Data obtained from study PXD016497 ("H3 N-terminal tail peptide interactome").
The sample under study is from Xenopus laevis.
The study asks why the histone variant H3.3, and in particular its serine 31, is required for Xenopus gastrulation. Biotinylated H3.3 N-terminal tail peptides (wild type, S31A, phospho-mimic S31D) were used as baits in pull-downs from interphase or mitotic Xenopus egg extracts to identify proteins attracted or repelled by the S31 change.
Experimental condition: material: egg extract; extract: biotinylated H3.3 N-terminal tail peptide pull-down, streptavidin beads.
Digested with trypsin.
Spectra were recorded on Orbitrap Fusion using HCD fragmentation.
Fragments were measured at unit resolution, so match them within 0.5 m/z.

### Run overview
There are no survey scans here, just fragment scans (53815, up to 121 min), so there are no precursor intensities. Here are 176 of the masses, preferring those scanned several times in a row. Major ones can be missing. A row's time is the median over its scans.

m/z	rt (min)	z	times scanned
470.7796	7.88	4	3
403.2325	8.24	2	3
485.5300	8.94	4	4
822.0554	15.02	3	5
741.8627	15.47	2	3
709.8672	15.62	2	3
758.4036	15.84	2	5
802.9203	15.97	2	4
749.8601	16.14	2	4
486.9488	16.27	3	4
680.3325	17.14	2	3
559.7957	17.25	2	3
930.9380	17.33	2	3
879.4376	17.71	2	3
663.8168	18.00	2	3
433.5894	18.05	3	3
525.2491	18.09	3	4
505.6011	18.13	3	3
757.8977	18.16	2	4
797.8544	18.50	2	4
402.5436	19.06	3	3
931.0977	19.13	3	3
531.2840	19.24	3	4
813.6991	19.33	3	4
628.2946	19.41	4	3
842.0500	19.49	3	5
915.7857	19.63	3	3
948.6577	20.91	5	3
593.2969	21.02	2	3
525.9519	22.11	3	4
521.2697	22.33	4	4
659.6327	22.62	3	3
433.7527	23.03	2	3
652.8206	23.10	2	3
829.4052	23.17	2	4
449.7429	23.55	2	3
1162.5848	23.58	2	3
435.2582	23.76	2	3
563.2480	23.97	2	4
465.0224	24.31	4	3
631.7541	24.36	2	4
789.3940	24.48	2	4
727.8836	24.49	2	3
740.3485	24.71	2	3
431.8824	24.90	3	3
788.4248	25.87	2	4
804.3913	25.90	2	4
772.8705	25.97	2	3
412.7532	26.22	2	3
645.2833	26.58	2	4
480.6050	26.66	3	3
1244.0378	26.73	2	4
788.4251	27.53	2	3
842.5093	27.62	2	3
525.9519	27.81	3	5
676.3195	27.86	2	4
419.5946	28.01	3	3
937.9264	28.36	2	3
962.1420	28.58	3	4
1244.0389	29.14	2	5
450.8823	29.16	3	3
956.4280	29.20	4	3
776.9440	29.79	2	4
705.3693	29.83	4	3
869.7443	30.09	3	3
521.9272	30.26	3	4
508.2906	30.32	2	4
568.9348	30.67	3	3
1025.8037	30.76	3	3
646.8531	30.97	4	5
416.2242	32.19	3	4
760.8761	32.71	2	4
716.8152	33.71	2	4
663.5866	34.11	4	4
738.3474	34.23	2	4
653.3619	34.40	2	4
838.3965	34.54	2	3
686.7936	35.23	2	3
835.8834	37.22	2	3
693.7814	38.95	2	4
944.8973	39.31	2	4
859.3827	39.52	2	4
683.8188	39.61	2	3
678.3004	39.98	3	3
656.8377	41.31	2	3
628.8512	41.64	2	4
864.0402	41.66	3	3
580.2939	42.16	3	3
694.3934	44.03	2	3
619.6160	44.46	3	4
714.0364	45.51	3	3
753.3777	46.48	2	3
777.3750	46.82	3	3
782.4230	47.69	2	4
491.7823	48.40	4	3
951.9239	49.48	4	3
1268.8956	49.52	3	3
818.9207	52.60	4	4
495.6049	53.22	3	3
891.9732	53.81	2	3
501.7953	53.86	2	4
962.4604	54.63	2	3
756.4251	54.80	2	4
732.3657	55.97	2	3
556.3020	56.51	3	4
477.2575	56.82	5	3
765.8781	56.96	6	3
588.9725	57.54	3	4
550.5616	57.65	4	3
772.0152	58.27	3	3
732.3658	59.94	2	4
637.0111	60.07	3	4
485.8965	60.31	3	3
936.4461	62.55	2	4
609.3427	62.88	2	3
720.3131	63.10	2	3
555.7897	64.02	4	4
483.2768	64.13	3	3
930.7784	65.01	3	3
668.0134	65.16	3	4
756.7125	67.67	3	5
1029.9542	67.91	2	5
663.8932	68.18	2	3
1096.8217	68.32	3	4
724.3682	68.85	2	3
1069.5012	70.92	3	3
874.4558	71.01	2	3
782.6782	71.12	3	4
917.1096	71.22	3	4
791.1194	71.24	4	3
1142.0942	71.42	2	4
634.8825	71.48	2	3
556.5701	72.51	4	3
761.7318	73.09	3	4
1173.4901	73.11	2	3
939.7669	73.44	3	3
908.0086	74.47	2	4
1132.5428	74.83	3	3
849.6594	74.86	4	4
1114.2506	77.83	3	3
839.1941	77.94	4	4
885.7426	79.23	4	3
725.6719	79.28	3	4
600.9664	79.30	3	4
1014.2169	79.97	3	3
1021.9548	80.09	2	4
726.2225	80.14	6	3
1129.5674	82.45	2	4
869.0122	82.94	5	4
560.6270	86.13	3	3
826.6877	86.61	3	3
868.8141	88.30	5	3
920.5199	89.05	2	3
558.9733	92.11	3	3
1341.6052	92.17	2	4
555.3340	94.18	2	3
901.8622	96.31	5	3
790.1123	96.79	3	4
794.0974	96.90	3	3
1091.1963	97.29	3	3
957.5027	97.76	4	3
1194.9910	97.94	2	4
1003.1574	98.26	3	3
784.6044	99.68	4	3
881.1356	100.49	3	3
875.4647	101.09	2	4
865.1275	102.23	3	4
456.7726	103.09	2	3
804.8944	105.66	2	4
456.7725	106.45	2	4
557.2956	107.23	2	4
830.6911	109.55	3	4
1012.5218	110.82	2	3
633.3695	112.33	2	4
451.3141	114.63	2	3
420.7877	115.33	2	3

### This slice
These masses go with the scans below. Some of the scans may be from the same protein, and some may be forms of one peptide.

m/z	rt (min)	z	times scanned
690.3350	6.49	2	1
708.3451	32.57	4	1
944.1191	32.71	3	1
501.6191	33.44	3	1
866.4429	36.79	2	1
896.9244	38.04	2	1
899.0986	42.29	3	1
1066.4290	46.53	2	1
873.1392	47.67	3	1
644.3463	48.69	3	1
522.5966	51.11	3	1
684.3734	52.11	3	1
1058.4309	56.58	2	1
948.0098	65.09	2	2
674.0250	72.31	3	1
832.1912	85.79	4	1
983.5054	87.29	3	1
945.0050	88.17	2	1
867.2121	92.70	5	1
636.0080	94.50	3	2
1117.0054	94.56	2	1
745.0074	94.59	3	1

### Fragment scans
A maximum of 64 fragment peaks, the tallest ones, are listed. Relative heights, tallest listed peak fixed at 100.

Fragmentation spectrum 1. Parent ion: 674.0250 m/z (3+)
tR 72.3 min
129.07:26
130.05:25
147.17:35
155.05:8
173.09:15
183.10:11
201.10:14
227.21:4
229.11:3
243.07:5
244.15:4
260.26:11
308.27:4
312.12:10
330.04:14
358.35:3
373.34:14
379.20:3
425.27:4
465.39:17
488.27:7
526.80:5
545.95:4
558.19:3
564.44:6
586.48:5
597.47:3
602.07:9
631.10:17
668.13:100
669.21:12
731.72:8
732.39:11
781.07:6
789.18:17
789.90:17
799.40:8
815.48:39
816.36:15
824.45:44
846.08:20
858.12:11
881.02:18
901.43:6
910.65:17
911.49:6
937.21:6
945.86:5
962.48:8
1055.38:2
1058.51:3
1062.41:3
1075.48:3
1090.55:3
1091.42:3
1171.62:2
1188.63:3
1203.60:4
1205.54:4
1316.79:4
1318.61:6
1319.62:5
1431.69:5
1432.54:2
Leading candidate: EAELDKYLEGRVEDIIK (confidence 0.99)
From: Protein phosphatase 1A (XELAEV_18039805mg, A0A974C8C7)
Identified fragments: 824.45: b14++, 815.48: b14-H2O++, 147.17: y1, 129.07: y1-H2O, 846.08: y14++, 881.02: b15++, 910.65: y15++, 465.39: y8++, 631.10: y16+++, 789.90: y13++, 173.09: a2, 330.04: b3, 201.10: b2, 373.34: y3, 183.10: b2-H2O, 260.26: y2, 732.39: y12++, 312.12: b3-H2O, 962.48: b8, 488.27: y4, 586.48: y10++, 1316.79: y11-H2O, 558.19: b5, 1058.51: y9, 1171.62: y10

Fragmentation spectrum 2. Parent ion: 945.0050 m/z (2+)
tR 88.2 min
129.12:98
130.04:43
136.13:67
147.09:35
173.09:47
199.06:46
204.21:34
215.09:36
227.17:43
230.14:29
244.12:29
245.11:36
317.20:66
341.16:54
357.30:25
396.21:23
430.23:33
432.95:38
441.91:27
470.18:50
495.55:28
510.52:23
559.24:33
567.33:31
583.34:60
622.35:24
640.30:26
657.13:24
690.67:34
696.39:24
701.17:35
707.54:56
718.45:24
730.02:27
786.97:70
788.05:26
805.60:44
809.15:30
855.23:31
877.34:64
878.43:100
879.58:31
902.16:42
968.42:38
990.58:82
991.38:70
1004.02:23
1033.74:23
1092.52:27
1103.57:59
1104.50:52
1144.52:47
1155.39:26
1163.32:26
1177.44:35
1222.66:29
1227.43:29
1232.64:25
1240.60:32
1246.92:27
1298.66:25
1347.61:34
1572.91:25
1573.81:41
Leading candidate: TAGSPENEIIAVNYLLGK (confidence 0.99)
From: Endoplasmic reticulum metallopeptidase 1 (ermp1, Q0VGW4)
Identified fragments: 129.12: y1-H2O, 990.58: y9, 786.97: y14++, 136.13: immonium Y, 317.20: y3 or b4, 877.34: y8, 1103.57: y10, 707.54: y6, 173.09: b2, 147.09: y1, 204.21: y2, 430.23: y4, 230.14: b3, 640.30: b7-NH3, 1232.64: y11, 1572.91: y14 or b15, 657.13: b7, 396.21: b5-H2O

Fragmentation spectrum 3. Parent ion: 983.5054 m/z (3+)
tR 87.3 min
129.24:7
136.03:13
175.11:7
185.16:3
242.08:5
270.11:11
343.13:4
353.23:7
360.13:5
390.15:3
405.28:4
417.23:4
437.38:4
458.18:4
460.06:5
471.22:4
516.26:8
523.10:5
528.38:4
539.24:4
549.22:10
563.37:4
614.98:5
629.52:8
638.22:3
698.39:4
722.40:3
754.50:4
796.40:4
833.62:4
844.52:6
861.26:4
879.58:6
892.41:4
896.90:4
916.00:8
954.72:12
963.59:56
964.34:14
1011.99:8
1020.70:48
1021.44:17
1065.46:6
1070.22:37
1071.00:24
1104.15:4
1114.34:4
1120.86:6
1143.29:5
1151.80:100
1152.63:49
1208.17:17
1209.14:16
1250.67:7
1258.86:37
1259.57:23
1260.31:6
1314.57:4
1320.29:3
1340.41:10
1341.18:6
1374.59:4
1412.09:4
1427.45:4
Leading candidate: VGLYTIYVNPANTYQFAVGGRDQFVR (confidence 0.99)
From: DDB1- and CUL4-associated factor 8 (dcaf8, Q6NRH1)
Identified fragments: 1151.80: y20++, 963.59: y17++, 1020.70: y18++, 1070.22: y19++, 1258.86: y22++, 1208.17: y21++, 136.03: immonium Y, 954.72: y17-H2O++, 270.11: b3, 549.22: y4, 1340.41: y23++, 516.26: b5-H2O, 175.11: y1, 879.58: y15++, 242.08: a3

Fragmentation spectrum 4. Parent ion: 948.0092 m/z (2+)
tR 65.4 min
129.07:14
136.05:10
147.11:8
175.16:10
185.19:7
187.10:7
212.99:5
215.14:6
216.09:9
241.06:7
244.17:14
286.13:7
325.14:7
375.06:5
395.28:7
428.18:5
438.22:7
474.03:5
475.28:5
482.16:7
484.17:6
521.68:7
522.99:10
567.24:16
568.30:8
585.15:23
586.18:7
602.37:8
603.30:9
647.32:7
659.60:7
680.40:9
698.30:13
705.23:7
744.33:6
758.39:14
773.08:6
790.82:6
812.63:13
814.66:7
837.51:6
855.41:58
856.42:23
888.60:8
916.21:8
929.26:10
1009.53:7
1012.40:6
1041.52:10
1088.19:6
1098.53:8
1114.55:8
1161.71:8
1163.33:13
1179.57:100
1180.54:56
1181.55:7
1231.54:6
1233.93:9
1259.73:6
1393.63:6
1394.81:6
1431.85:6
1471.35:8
Leading candidate: TLASETIPNLPPGGELASK (confidence 0.90)
From: Protein phosphatase 1A (XELAEV_18039805mg, A0A974C8C7)
Identified fragments: 1179.57: y12, 855.41: y9, 1180.54: y12 isotope, 585.15: b6-H2O, 856.42: y9 isotope, 129.07: y1-H2O, 758.39: y8, 698.30: b7-H2O, 603.30: b6, 216.09: y2-H2O, 147.11: y1, 1161.71: y12-H2O, 586.18: b6-H2O isotope, 187.10: a2, 286.13: b3, 837.51: y9-H2O, 215.14: b2, 1394.81: y14 isotope, 1393.63: y14, 484.17: b5-H2O, 428.18: y9++

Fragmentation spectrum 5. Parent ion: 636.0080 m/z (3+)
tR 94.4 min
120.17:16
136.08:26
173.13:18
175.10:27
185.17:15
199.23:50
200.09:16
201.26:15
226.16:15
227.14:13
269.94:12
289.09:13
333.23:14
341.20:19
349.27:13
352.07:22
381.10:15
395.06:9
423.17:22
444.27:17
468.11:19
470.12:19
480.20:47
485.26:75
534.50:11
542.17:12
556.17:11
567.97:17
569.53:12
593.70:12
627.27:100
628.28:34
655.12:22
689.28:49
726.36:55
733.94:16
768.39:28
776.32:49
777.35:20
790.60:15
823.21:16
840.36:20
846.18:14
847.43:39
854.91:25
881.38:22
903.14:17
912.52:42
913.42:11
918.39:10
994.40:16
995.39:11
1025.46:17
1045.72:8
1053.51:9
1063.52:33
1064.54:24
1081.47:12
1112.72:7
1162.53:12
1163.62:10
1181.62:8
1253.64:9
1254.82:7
Leading candidate: IISSDHDLLSVVFFGTR (confidence 0.99)
From: DNA helicase (xrcc6.L, Q6AZR6)
Identified fragments: 627.27: y5, 726.36: y6, 199.23: a2, 480.20: y4, 912.52: y8, 628.28: y5 isotope, 1063.52: b10-H2O, 768.39: b7, 175.10: y1, 1064.54: b10-H2O isotope, 881.38: b8, 840.36: y15++, 1025.46: y9, 994.40: b9, 120.17: immonium F, 333.23: y3, 1081.47: b10, 1162.53: b11-H2O, 913.42: y8 isotope, 995.39: b9 isotope, 1163.62: b11-H2O isotope, 1253.64: y11, 1254.82: y11 isotope

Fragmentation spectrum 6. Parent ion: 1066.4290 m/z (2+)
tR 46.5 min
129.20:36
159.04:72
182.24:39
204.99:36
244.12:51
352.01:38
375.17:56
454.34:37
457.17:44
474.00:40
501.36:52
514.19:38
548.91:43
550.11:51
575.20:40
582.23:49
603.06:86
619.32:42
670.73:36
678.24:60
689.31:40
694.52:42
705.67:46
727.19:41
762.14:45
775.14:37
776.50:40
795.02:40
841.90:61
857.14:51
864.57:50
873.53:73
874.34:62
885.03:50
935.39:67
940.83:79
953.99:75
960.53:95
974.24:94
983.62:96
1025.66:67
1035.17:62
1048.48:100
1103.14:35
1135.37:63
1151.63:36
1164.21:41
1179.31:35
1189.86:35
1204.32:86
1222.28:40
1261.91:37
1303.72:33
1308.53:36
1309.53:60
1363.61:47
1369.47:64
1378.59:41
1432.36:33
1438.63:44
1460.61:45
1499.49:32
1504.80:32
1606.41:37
Leading candidate: LNPYRNDDTDSASTDDM[Oxidation]W (confidence 0.90)
From: Protein phosphatase 1A (XELAEV_18039805mg, A0A974C8C7)
Identified fragments: 873.53: b7, 159.04: immonium W, 582.23: y4, 352.01: y2, 204.99: y1

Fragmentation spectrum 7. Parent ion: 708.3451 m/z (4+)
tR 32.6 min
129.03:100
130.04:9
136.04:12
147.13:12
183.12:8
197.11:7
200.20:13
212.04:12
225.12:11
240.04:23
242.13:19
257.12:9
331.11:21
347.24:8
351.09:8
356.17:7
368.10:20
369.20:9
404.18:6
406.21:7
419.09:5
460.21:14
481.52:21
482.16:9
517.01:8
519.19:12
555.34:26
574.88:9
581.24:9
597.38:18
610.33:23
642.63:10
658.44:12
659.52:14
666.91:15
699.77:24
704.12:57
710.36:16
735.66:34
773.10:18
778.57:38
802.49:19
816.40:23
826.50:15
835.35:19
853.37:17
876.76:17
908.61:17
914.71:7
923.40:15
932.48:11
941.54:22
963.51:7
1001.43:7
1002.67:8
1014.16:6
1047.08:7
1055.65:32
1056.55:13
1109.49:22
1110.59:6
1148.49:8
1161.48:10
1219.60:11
Leading candidate: QQQLEAENHEQYIAADHDLHIATR (confidence 0.99)
From: Gem nuclear organelle associated protein 8 S homeolog (gemin8.S, A1L2Q9)
Identified fragments: 129.03: b2++, 704.12: prec-H2O++++, 778.57: y20+++, 735.66: y19+++, 610.33: b5-NH3 or y11++, 816.40: y21+++, 240.04: b2-NH3, 941.54: b8, 368.10: b3-NH3, 597.38: y5, 710.36: y6, 923.40: b8-H2O, 666.91: y12++, 460.21: y4, 136.04: immonium Y, 1219.60: y11, 257.12: b2, 574.88: y10++, 1002.67: y17++, 1148.49: y10, 347.24: y3

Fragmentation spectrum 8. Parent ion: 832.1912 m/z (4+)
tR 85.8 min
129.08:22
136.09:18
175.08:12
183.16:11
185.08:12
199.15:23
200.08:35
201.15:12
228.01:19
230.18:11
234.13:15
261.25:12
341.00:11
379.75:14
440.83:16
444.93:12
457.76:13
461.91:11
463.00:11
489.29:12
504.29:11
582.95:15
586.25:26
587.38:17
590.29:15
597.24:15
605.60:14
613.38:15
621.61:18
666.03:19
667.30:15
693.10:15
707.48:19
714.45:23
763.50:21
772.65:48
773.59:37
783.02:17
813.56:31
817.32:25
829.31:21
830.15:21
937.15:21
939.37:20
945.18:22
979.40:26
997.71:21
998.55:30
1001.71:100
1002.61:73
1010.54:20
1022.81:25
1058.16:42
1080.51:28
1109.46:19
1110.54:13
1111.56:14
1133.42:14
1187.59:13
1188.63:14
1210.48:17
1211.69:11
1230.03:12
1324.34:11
Leading candidate: unidentified

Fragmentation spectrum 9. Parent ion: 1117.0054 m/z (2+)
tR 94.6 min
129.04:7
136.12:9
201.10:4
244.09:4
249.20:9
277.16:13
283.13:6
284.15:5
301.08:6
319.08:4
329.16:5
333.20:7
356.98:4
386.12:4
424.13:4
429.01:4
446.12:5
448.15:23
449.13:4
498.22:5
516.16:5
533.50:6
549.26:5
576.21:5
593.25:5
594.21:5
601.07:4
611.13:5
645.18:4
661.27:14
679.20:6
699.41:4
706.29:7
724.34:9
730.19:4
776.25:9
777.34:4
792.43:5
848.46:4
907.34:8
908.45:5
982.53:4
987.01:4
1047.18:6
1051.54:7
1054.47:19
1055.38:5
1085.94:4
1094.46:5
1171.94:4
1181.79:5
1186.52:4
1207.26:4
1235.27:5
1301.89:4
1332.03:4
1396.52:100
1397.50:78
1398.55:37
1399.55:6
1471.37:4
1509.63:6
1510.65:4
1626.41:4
Leading candidate: IYFGQDIPNMFMDSSSAGPR (confidence 0.99)
From: Erlin-2-B (erlin2-b, Q6DKC0)
Identified fragments: 1396.52: y13, 1397.50: y13 isotope, 1054.47: y10, 661.27: y7, 277.16: b2, 776.25: y8, 136.12: immonium Y, 724.34: b6, 249.20: a2, 907.34: y9, 706.29: b6-H2O, 1509.63: y14, 1055.38: y10 isotope, 908.45: y9 isotope, 593.25: y11++, 329.16: y3, 1510.65: y14 isotope, 424.13: b3, 777.34: y8 isotope

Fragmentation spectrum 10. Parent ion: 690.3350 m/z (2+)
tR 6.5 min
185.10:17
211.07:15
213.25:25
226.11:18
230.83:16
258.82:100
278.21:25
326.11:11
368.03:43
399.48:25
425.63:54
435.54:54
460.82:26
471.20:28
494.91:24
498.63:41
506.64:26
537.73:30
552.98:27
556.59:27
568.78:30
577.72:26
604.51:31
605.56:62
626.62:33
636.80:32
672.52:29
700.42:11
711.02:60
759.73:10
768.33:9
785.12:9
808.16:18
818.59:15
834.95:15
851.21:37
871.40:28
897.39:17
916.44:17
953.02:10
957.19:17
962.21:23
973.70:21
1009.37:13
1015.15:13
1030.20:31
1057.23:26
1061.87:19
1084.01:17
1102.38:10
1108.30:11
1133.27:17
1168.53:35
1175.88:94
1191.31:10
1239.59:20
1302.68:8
Leading candidate: unassigned

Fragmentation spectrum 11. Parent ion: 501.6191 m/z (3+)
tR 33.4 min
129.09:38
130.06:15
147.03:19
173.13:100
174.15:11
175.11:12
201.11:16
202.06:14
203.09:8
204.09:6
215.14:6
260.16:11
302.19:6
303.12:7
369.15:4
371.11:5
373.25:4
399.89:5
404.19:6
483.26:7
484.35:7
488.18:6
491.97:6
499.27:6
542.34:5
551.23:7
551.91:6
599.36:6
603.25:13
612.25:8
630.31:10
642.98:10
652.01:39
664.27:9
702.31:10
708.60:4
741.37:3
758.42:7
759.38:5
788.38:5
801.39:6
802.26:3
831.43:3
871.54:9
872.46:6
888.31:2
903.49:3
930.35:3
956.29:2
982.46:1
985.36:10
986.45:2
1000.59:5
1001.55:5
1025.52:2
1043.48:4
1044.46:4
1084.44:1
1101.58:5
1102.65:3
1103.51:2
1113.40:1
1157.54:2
Leading candidate: SLSNTELKEQLLK (confidence 0.99)
From: ELK4, ETS transcription factor S homeolog isoform X1 (elk4.S, A0A8J1MC10)
Identified fragments: 173.13: a2, 652.01: y11++, 129.09: y1-H2O, 147.03: y1, 201.11: b2, 260.16: y2, 630.31: y5, 642.98: y11-H2O++, 871.54: y7, 612.25: y5-H2O, 758.42: y6, 551.23: y9++, 483.26: y4-H2O, 872.46: y7 isotope, 599.36: y10-H2O++, 542.34: y9-H2O++, 1000.59: y8, 1101.58: y9, 373.25: y3, 708.60: y12++, 1102.65: y9 isotope, 741.37: y6-NH3

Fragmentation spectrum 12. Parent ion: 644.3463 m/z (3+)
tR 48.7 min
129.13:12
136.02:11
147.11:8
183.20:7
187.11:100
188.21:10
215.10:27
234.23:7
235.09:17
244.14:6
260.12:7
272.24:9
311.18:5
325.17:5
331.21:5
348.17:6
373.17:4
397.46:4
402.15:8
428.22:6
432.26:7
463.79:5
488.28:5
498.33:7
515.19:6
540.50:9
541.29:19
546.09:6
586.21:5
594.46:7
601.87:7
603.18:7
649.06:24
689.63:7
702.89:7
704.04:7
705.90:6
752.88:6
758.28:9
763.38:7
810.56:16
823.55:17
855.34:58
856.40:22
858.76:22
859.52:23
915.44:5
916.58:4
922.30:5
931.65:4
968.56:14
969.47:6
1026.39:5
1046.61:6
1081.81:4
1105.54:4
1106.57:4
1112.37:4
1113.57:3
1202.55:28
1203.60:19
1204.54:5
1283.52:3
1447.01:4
Leading candidate: TLASENIPHLPPGGELASK (confidence 0.99)
From: a variant or close relative of Protein phosphatase 1A (XELAEV_18039805mg, A0A974C8C7)
Identified fragments: 187.11: a2, 855.34: y9, 1202.55: y12, 215.10: b2, 856.40: y9 isotope, 858.76: y17++, 1203.60: y12 isotope, 823.55: y16++, 968.56: y10, 129.13: y1-H2O, 758.28: y8, 147.11: y1, 601.87: y12++, 234.23: y2, 969.47: y10 isotope, 428.22: y9++, 331.21: y7++, 586.21: y6-H2O, 915.44: y18++, 373.17: b4, 1105.54: y11

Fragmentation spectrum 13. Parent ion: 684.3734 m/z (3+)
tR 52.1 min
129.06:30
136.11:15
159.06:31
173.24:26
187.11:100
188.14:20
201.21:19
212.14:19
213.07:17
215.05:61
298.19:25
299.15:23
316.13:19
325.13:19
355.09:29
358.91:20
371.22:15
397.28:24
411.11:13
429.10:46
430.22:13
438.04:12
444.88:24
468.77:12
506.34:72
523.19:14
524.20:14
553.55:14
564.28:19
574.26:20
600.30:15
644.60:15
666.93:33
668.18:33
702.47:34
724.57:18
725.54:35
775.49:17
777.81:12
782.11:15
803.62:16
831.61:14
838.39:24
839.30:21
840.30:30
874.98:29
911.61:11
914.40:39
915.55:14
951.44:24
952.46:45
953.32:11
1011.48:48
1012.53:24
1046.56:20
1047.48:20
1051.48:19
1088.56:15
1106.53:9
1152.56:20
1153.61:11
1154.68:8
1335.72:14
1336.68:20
Relative to scan 4, this peptide measures about 156.09 Da heavier. Recurring here: that scan's b2. Shifted by that mass, divided by the ion's charge: that scan's y8 to 914.40 (y9 here), y9 to 1011.48 (y10 here), y9++ to 506.34 (y10++ here), y12 to 1335.72 (y13 here).
Leading candidate: TLASETIPNLPPGGELASKR (confidence 0.90)
From: Protein phosphatase 1A (XELAEV_18039805mg, A0A974C8C7)
Identified fragments: 187.11: a2, 506.34: y10++, 215.05: b2, 1011.48: y10, 914.40: y9, 668.18: y13++, 840.30: y16++, 355.09: b4-H2O, 1012.53: y10 isotope, 574.26: y5, 775.49: y15++, 915.55: y9 isotope, 1335.72: y13

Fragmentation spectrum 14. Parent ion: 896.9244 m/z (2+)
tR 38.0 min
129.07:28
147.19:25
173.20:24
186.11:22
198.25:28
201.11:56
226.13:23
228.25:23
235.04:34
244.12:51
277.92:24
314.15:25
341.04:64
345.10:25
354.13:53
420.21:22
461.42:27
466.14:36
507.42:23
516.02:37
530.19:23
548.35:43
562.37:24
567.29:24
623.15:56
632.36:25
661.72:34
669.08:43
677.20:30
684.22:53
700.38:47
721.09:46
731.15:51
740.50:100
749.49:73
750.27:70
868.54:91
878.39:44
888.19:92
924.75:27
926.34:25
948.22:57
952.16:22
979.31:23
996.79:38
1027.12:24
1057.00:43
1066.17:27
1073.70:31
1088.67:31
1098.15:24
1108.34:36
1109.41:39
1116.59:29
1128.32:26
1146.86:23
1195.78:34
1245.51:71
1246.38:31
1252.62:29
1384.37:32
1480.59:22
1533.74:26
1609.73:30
Leading candidate: [Acetyl]-ASIPHHETEPWYAGR (confidence 0.98)
From: Gem nuclear organelle associated protein 8 S homeolog (gemin8.S, A1L2Q9)
Identified fragments: 740.50: y12++, 888.19: prec-H2O++, 749.49: y6, 1245.51: y10, 623.15: y10++, 201.11: b2, 878.39: y7, 548.35: b5, 466.14: y4, 1108.34: y9, 1246.38: y10 isotope, 1533.74: a13, 314.15: b3, 173.20: a2, 530.19: b5-H2O, 979.31: y8

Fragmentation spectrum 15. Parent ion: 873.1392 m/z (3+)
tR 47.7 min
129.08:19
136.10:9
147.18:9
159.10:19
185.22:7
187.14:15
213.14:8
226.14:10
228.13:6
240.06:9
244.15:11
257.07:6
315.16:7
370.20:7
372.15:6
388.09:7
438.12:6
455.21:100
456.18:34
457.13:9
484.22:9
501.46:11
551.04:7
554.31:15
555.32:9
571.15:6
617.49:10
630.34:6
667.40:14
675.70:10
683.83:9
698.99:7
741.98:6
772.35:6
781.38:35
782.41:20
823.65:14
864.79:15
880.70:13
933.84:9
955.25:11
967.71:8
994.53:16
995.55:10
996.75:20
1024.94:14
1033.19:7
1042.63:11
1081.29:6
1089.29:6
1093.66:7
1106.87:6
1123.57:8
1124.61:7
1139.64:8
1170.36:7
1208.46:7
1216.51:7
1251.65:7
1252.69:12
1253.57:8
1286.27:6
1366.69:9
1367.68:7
Leading candidate: SVSNLQKPTPSINQENVNLVPGGPK (confidence 0.99)
From: Protein PRRC2B isoform X1 (prrc2b.S, A0A8J0TPU3)
Identified fragments: 455.21: y5, 781.38: y8, 456.18: y5 isotope, 782.41: y8 isotope, 159.10: a2, 129.08: y1-H2O, 994.53: y10, 554.31: y6, 187.14: b2, 667.40: y7, 880.70: y9, 1252.69: b12, 244.15: y2, 226.14: y2-H2O, 617.49: y12-H2O++, 995.55: y10 isotope, 683.83: b13++ or y13++, 147.18: y1, 1366.69: b13, 484.22: b5-NH3, 1139.64: b11, 1253.57: b12 isotope, 1123.57: y11, 1251.65: y12, 370.20: b4-H2O, 1124.61: y11 isotope, 1367.68: b13 isotope, 315.16: b6++, 388.09: b4, 228.13: y5++

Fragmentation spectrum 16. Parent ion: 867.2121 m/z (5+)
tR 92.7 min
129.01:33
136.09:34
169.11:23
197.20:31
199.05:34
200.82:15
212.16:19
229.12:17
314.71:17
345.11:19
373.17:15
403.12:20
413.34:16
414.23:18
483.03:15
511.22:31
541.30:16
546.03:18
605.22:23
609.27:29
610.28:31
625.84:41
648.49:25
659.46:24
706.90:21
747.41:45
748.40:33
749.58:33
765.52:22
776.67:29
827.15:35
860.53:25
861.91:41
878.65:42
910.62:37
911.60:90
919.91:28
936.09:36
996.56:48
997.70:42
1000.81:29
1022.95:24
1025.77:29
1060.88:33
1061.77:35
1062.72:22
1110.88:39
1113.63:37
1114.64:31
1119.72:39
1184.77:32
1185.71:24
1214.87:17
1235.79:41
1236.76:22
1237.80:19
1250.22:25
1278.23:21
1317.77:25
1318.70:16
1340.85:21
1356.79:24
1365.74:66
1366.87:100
Leading candidate: VGASVSFPVMPNANNDPYCFVEFYEHRDAAAALAAMNGRK isolated at M+2 (confidence 0.85) / something unlisted (confidence 0.15)
From: Nucleolysin TIAR (XELAEV_18034300mg, A0A974CE65)
Identified fragments: 1365.74: y24++, 996.56: y18++, 747.41: y7, 878.65: y23+++, 1235.79: y22++, 1110.88: y20++, 136.09: immonium Y, 129.01: a2 or y1-H2O, 860.53: y8, 648.49: b7, 1356.79: y24-H2O++, 605.22: y5, 414.23: b5

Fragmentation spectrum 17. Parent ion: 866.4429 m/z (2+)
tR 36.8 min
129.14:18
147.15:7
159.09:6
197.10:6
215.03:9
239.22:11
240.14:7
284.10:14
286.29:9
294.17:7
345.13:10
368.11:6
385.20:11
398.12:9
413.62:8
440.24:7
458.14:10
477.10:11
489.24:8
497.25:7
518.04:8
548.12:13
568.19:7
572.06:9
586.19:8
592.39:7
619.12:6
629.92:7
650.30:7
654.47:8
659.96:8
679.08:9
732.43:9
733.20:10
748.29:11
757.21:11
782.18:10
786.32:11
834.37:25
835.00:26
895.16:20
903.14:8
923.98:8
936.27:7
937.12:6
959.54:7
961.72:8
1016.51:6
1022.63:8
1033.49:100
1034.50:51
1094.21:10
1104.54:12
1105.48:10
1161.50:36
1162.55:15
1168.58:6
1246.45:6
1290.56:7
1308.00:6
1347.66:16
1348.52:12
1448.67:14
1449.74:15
Leading candidate: VAITGEGAPSTSLANDTK (confidence 0.99)
From: Protein PRRC2B isoform X1 (prrc2b.S, A0A8J0TPU3)
Identified fragments: 1033.49: y10, 1034.50: y10 isotope, 1161.50: y12, 129.14: y1-H2O, 1347.66: y14, 1162.55: y12 isotope, 1449.74: y15 isotope, 1448.67: y15, 284.10: b3, 548.12: y5, 1104.54: y11, 1348.52: y14 isotope, 385.20: b4, 748.29: y7, 477.10: y4, 345.13: y3-H2O, 1105.48: y11 isotope, 147.15: y1, 1290.56: y13, 936.27: y9, 1016.51: y10-NH3

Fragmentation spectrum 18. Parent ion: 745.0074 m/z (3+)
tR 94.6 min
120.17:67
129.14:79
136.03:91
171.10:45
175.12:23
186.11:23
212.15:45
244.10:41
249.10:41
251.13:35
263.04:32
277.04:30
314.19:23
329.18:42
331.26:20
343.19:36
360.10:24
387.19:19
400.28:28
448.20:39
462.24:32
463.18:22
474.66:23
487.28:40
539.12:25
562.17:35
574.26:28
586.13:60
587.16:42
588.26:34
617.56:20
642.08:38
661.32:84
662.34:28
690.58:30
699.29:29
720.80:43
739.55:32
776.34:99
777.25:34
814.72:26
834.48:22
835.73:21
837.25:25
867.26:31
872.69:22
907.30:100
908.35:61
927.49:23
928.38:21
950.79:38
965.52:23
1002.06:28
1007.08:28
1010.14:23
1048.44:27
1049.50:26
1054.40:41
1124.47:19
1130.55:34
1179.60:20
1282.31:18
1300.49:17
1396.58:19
The same neutral mass as scan 9, at another charge and at about the same time. The peaks in common include that scan's b2, y3, y7, y8, y9, y10 and y13.
Leading candidate: IYFGQDIPNMFMDSSSAGPR (confidence 0.99)
From: Erlin-2-B (erlin2-b, Q6DKC0)
Identified fragments: 907.30: y9, 776.34: y8, 136.03: immonium Y, 661.32: y7, 120.17: immonium F, 908.35: y9 isotope, 329.18: y3, 244.10: y5++, 1054.40: y10, 249.10: a2, 487.28: y5, 777.25: y8 isotope, 277.04: b2, 699.29: y13++, 574.26: y6, 662.34: y7 isotope, 400.28: y4, 1048.44: b9, 175.12: y1, 331.26: y7++, 1179.60: b10, 1396.58: y13

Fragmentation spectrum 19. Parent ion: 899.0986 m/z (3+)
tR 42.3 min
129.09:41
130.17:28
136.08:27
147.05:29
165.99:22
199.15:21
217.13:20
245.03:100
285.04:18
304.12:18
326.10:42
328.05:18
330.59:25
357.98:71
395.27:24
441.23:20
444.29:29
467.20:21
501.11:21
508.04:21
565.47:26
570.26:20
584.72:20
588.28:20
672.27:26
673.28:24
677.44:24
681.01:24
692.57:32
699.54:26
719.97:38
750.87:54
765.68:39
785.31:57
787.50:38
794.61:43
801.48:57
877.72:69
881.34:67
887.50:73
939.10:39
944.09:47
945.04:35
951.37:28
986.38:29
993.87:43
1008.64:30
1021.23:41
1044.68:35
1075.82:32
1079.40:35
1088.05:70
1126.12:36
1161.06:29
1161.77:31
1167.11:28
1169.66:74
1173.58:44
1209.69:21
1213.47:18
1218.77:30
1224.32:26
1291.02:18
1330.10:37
Leading candidate: DEIYSTVNNAYHVSSKPEGNELTK (confidence 0.99)
From: DNA-dependent protein kinase catalytic subunit (prkdc, Q9DEI1)
Identified fragments: 245.03: b2, 1169.66: y21++, 887.50: y8 or y16++, 357.98: b3, 1088.05: y20++, 993.87: y18++, 129.09: y1-H2O, 1044.68: y19++, 444.29: y8++, 147.05: y1, 136.08: immonium Y, 217.13: a2, 1291.02: y23++

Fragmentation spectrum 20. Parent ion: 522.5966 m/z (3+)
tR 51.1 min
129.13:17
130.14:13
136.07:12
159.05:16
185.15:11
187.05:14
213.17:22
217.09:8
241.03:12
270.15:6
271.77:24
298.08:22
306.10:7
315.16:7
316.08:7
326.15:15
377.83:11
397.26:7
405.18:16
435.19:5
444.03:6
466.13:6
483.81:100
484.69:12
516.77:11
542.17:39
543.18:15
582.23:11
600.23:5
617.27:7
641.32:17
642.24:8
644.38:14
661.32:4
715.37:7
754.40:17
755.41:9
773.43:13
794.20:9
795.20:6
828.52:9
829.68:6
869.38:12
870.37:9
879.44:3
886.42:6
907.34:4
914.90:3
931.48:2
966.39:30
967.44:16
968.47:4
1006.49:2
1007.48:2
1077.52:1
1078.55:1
Leading candidate: QGEEGVPDLVHVMR (confidence 0.99)
From: Protein phosphatase 1A (XELAEV_18039805mg, A0A974C8C7)
Identified fragments: 483.81: y8++, 542.17: y4, 966.39: y8, 271.77: y4++, 298.08: b3-NH3, 754.40: y6, 641.32: y5, 405.18: y3, 967.44: y8 isotope, 543.18: y4 isotope, 869.38: y7, 377.83: y6++, 582.23: b6-H2O, 516.77: prec-H2O+++, 755.41: y6 isotope, 642.24: y5 isotope, 315.16: b3, 306.10: y2, 617.27: y11-H2O++, 444.03: b4, 600.23: b6, 435.19: y7++, 907.34: b9-H2O, 1006.49: b10-H2O

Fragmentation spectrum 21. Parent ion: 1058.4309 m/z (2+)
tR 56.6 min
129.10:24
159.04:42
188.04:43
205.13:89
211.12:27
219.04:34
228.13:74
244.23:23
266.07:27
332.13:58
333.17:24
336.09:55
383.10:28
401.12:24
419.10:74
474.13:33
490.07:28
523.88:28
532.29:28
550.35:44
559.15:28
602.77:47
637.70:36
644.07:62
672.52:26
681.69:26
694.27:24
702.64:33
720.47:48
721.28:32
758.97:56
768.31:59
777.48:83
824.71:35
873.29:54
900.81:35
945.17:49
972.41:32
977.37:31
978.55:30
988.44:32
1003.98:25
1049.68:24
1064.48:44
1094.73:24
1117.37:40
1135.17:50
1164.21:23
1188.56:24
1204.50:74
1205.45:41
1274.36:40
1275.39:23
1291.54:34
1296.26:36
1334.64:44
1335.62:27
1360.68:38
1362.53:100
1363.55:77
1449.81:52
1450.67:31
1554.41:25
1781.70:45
Relative to scan 6, this peptide measures about 16.00 Da lighter. Shared peaks include scan 6's b7 and y1. Moved by the same mass: that scan's y2 to 336.09.
Leading candidate: LNPYRNDDTDSASTDDMW (confidence 0.99)
From: Protein phosphatase 1A (XELAEV_18039805mg, A0A974C8C7)
Identified fragments: 1362.53: b12, 205.13: y1, 1363.55: b12 isotope, 228.13: b2, 1204.50: b10, 336.09: y2, 873.29: b7, 945.17: y16++, 602.77: b10++, 159.04: immonium W, 1205.45: b10 isotope, 1291.54: b11, 988.44: b8, 211.12: b2-NH3, 681.69: b12++, 1049.68: prec-H2O++

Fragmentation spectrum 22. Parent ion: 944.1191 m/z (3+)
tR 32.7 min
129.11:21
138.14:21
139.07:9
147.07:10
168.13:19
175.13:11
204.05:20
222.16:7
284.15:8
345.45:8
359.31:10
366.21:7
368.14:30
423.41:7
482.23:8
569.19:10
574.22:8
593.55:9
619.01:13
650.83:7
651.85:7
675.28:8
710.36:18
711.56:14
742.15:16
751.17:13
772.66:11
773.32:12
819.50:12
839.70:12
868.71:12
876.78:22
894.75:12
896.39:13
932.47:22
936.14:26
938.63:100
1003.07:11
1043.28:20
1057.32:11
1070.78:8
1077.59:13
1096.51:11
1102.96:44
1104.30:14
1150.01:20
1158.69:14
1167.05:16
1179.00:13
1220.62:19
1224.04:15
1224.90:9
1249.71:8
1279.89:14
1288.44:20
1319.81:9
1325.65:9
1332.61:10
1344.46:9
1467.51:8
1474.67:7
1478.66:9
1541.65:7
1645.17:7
Leading candidate: QQQLEAENHEQYIAADHDLHIATR (confidence 0.90)
From: Gem nuclear organelle associated protein 8 S homeolog (gemin8.S, A1L2Q9)
Identified fragments: 1102.96: y19++, 368.14: b3-NH3, 710.36: y6, 1167.05: y20++, 1224.04: y21++, 1077.59: y9, 175.13: y1, 1332.61: y12, 1319.81: b23-H2O++, 482.23: y8++

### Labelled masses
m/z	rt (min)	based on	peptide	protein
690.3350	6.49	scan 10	unlabelled	-
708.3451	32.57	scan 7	QQQLEAENHEQYIAADHDLHIATR	gemin8.S
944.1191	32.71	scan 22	QQQLEAENHEQYIAADHDLHIATR	gemin8.S
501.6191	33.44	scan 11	SLSNTELKEQLLK	elk4.S
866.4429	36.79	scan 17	VAITGEGAPSTSLANDTK	prrc2b.S
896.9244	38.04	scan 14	[Acetyl]-ASIPHHETEPWYAGR	gemin8.S
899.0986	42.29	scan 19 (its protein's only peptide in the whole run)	DEIYSTVNNAYHVSSKPEGNELTK	prkdc (rests on one peptide)
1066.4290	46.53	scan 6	LNPYRNDDTDSASTDDM[Oxidation]W	Protein phosphatase 1A (A0A974C8C7)
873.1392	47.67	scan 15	SVSNLQKPTPSINQENVNLVPGGPK	prrc2b.S
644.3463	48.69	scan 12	TLASENIPHLPPGGELASK	a variant or close relative of Protein phosphatase 1A (A0A974C8C7)
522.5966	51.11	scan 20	QGEEGVPDLVHVMR	Protein phosphatase 1A (A0A974C8C7)
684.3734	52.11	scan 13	TLASETIPNLPPGGELASKR	Protein phosphatase 1A (A0A974C8C7)
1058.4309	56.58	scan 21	LNPYRNDDTDSASTDDMW	Protein phosphatase 1A (A0A974C8C7)
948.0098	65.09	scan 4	TLASETIPNLPPGGELASK	Protein phosphatase 1A (A0A974C8C7)
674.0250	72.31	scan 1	EAELDKYLEGRVEDIIK	Protein phosphatase 1A (A0A974C8C7)
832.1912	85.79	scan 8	unlabelled	-
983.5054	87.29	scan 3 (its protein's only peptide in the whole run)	VGLYTIYVNPANTYQFAVGGRDQFVR	dcaf8 (rests on one peptide)
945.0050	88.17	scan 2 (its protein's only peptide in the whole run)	TAGSPENEIIAVNYLLGK	ermp1 (rests on one peptide)
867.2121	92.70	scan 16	VGASVSFPVMPNANNDPYCFVEFYEHRDAAAALAAMNGRK isolated at M+2	Nucleolysin TIAR (A0A974CE65)
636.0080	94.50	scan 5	IISSDHDLLSVVFFGTR	xrcc6.L
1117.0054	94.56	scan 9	IYFGQDIPNMFMDSSSAGPR	erlin2-b
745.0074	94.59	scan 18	IYFGQDIPNMFMDSSSAGPR	erlin2-b

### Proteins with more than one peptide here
- Scans 1, 4, 6, 12, 13, 20 and 21: 6 peptides of Protein phosphatase 1A (XELAEV_18039805mg, A0A974C8C7) or of its close relatives.
- Scans 7, 14 and 22: 2 peptides of Gem nuclear organelle associated protein 8 S homeolog (gemin8.S, A1L2Q9). These scans cover residues 2-16 and 150-173 of its 232 residues.
- Scans 15 and 17: 2 peptides of Protein PRRC2B isoform X1 (prrc2b.S, A0A8J0TPU3). These scans cover residues 118-142 and 242-259 of its 2172 residues.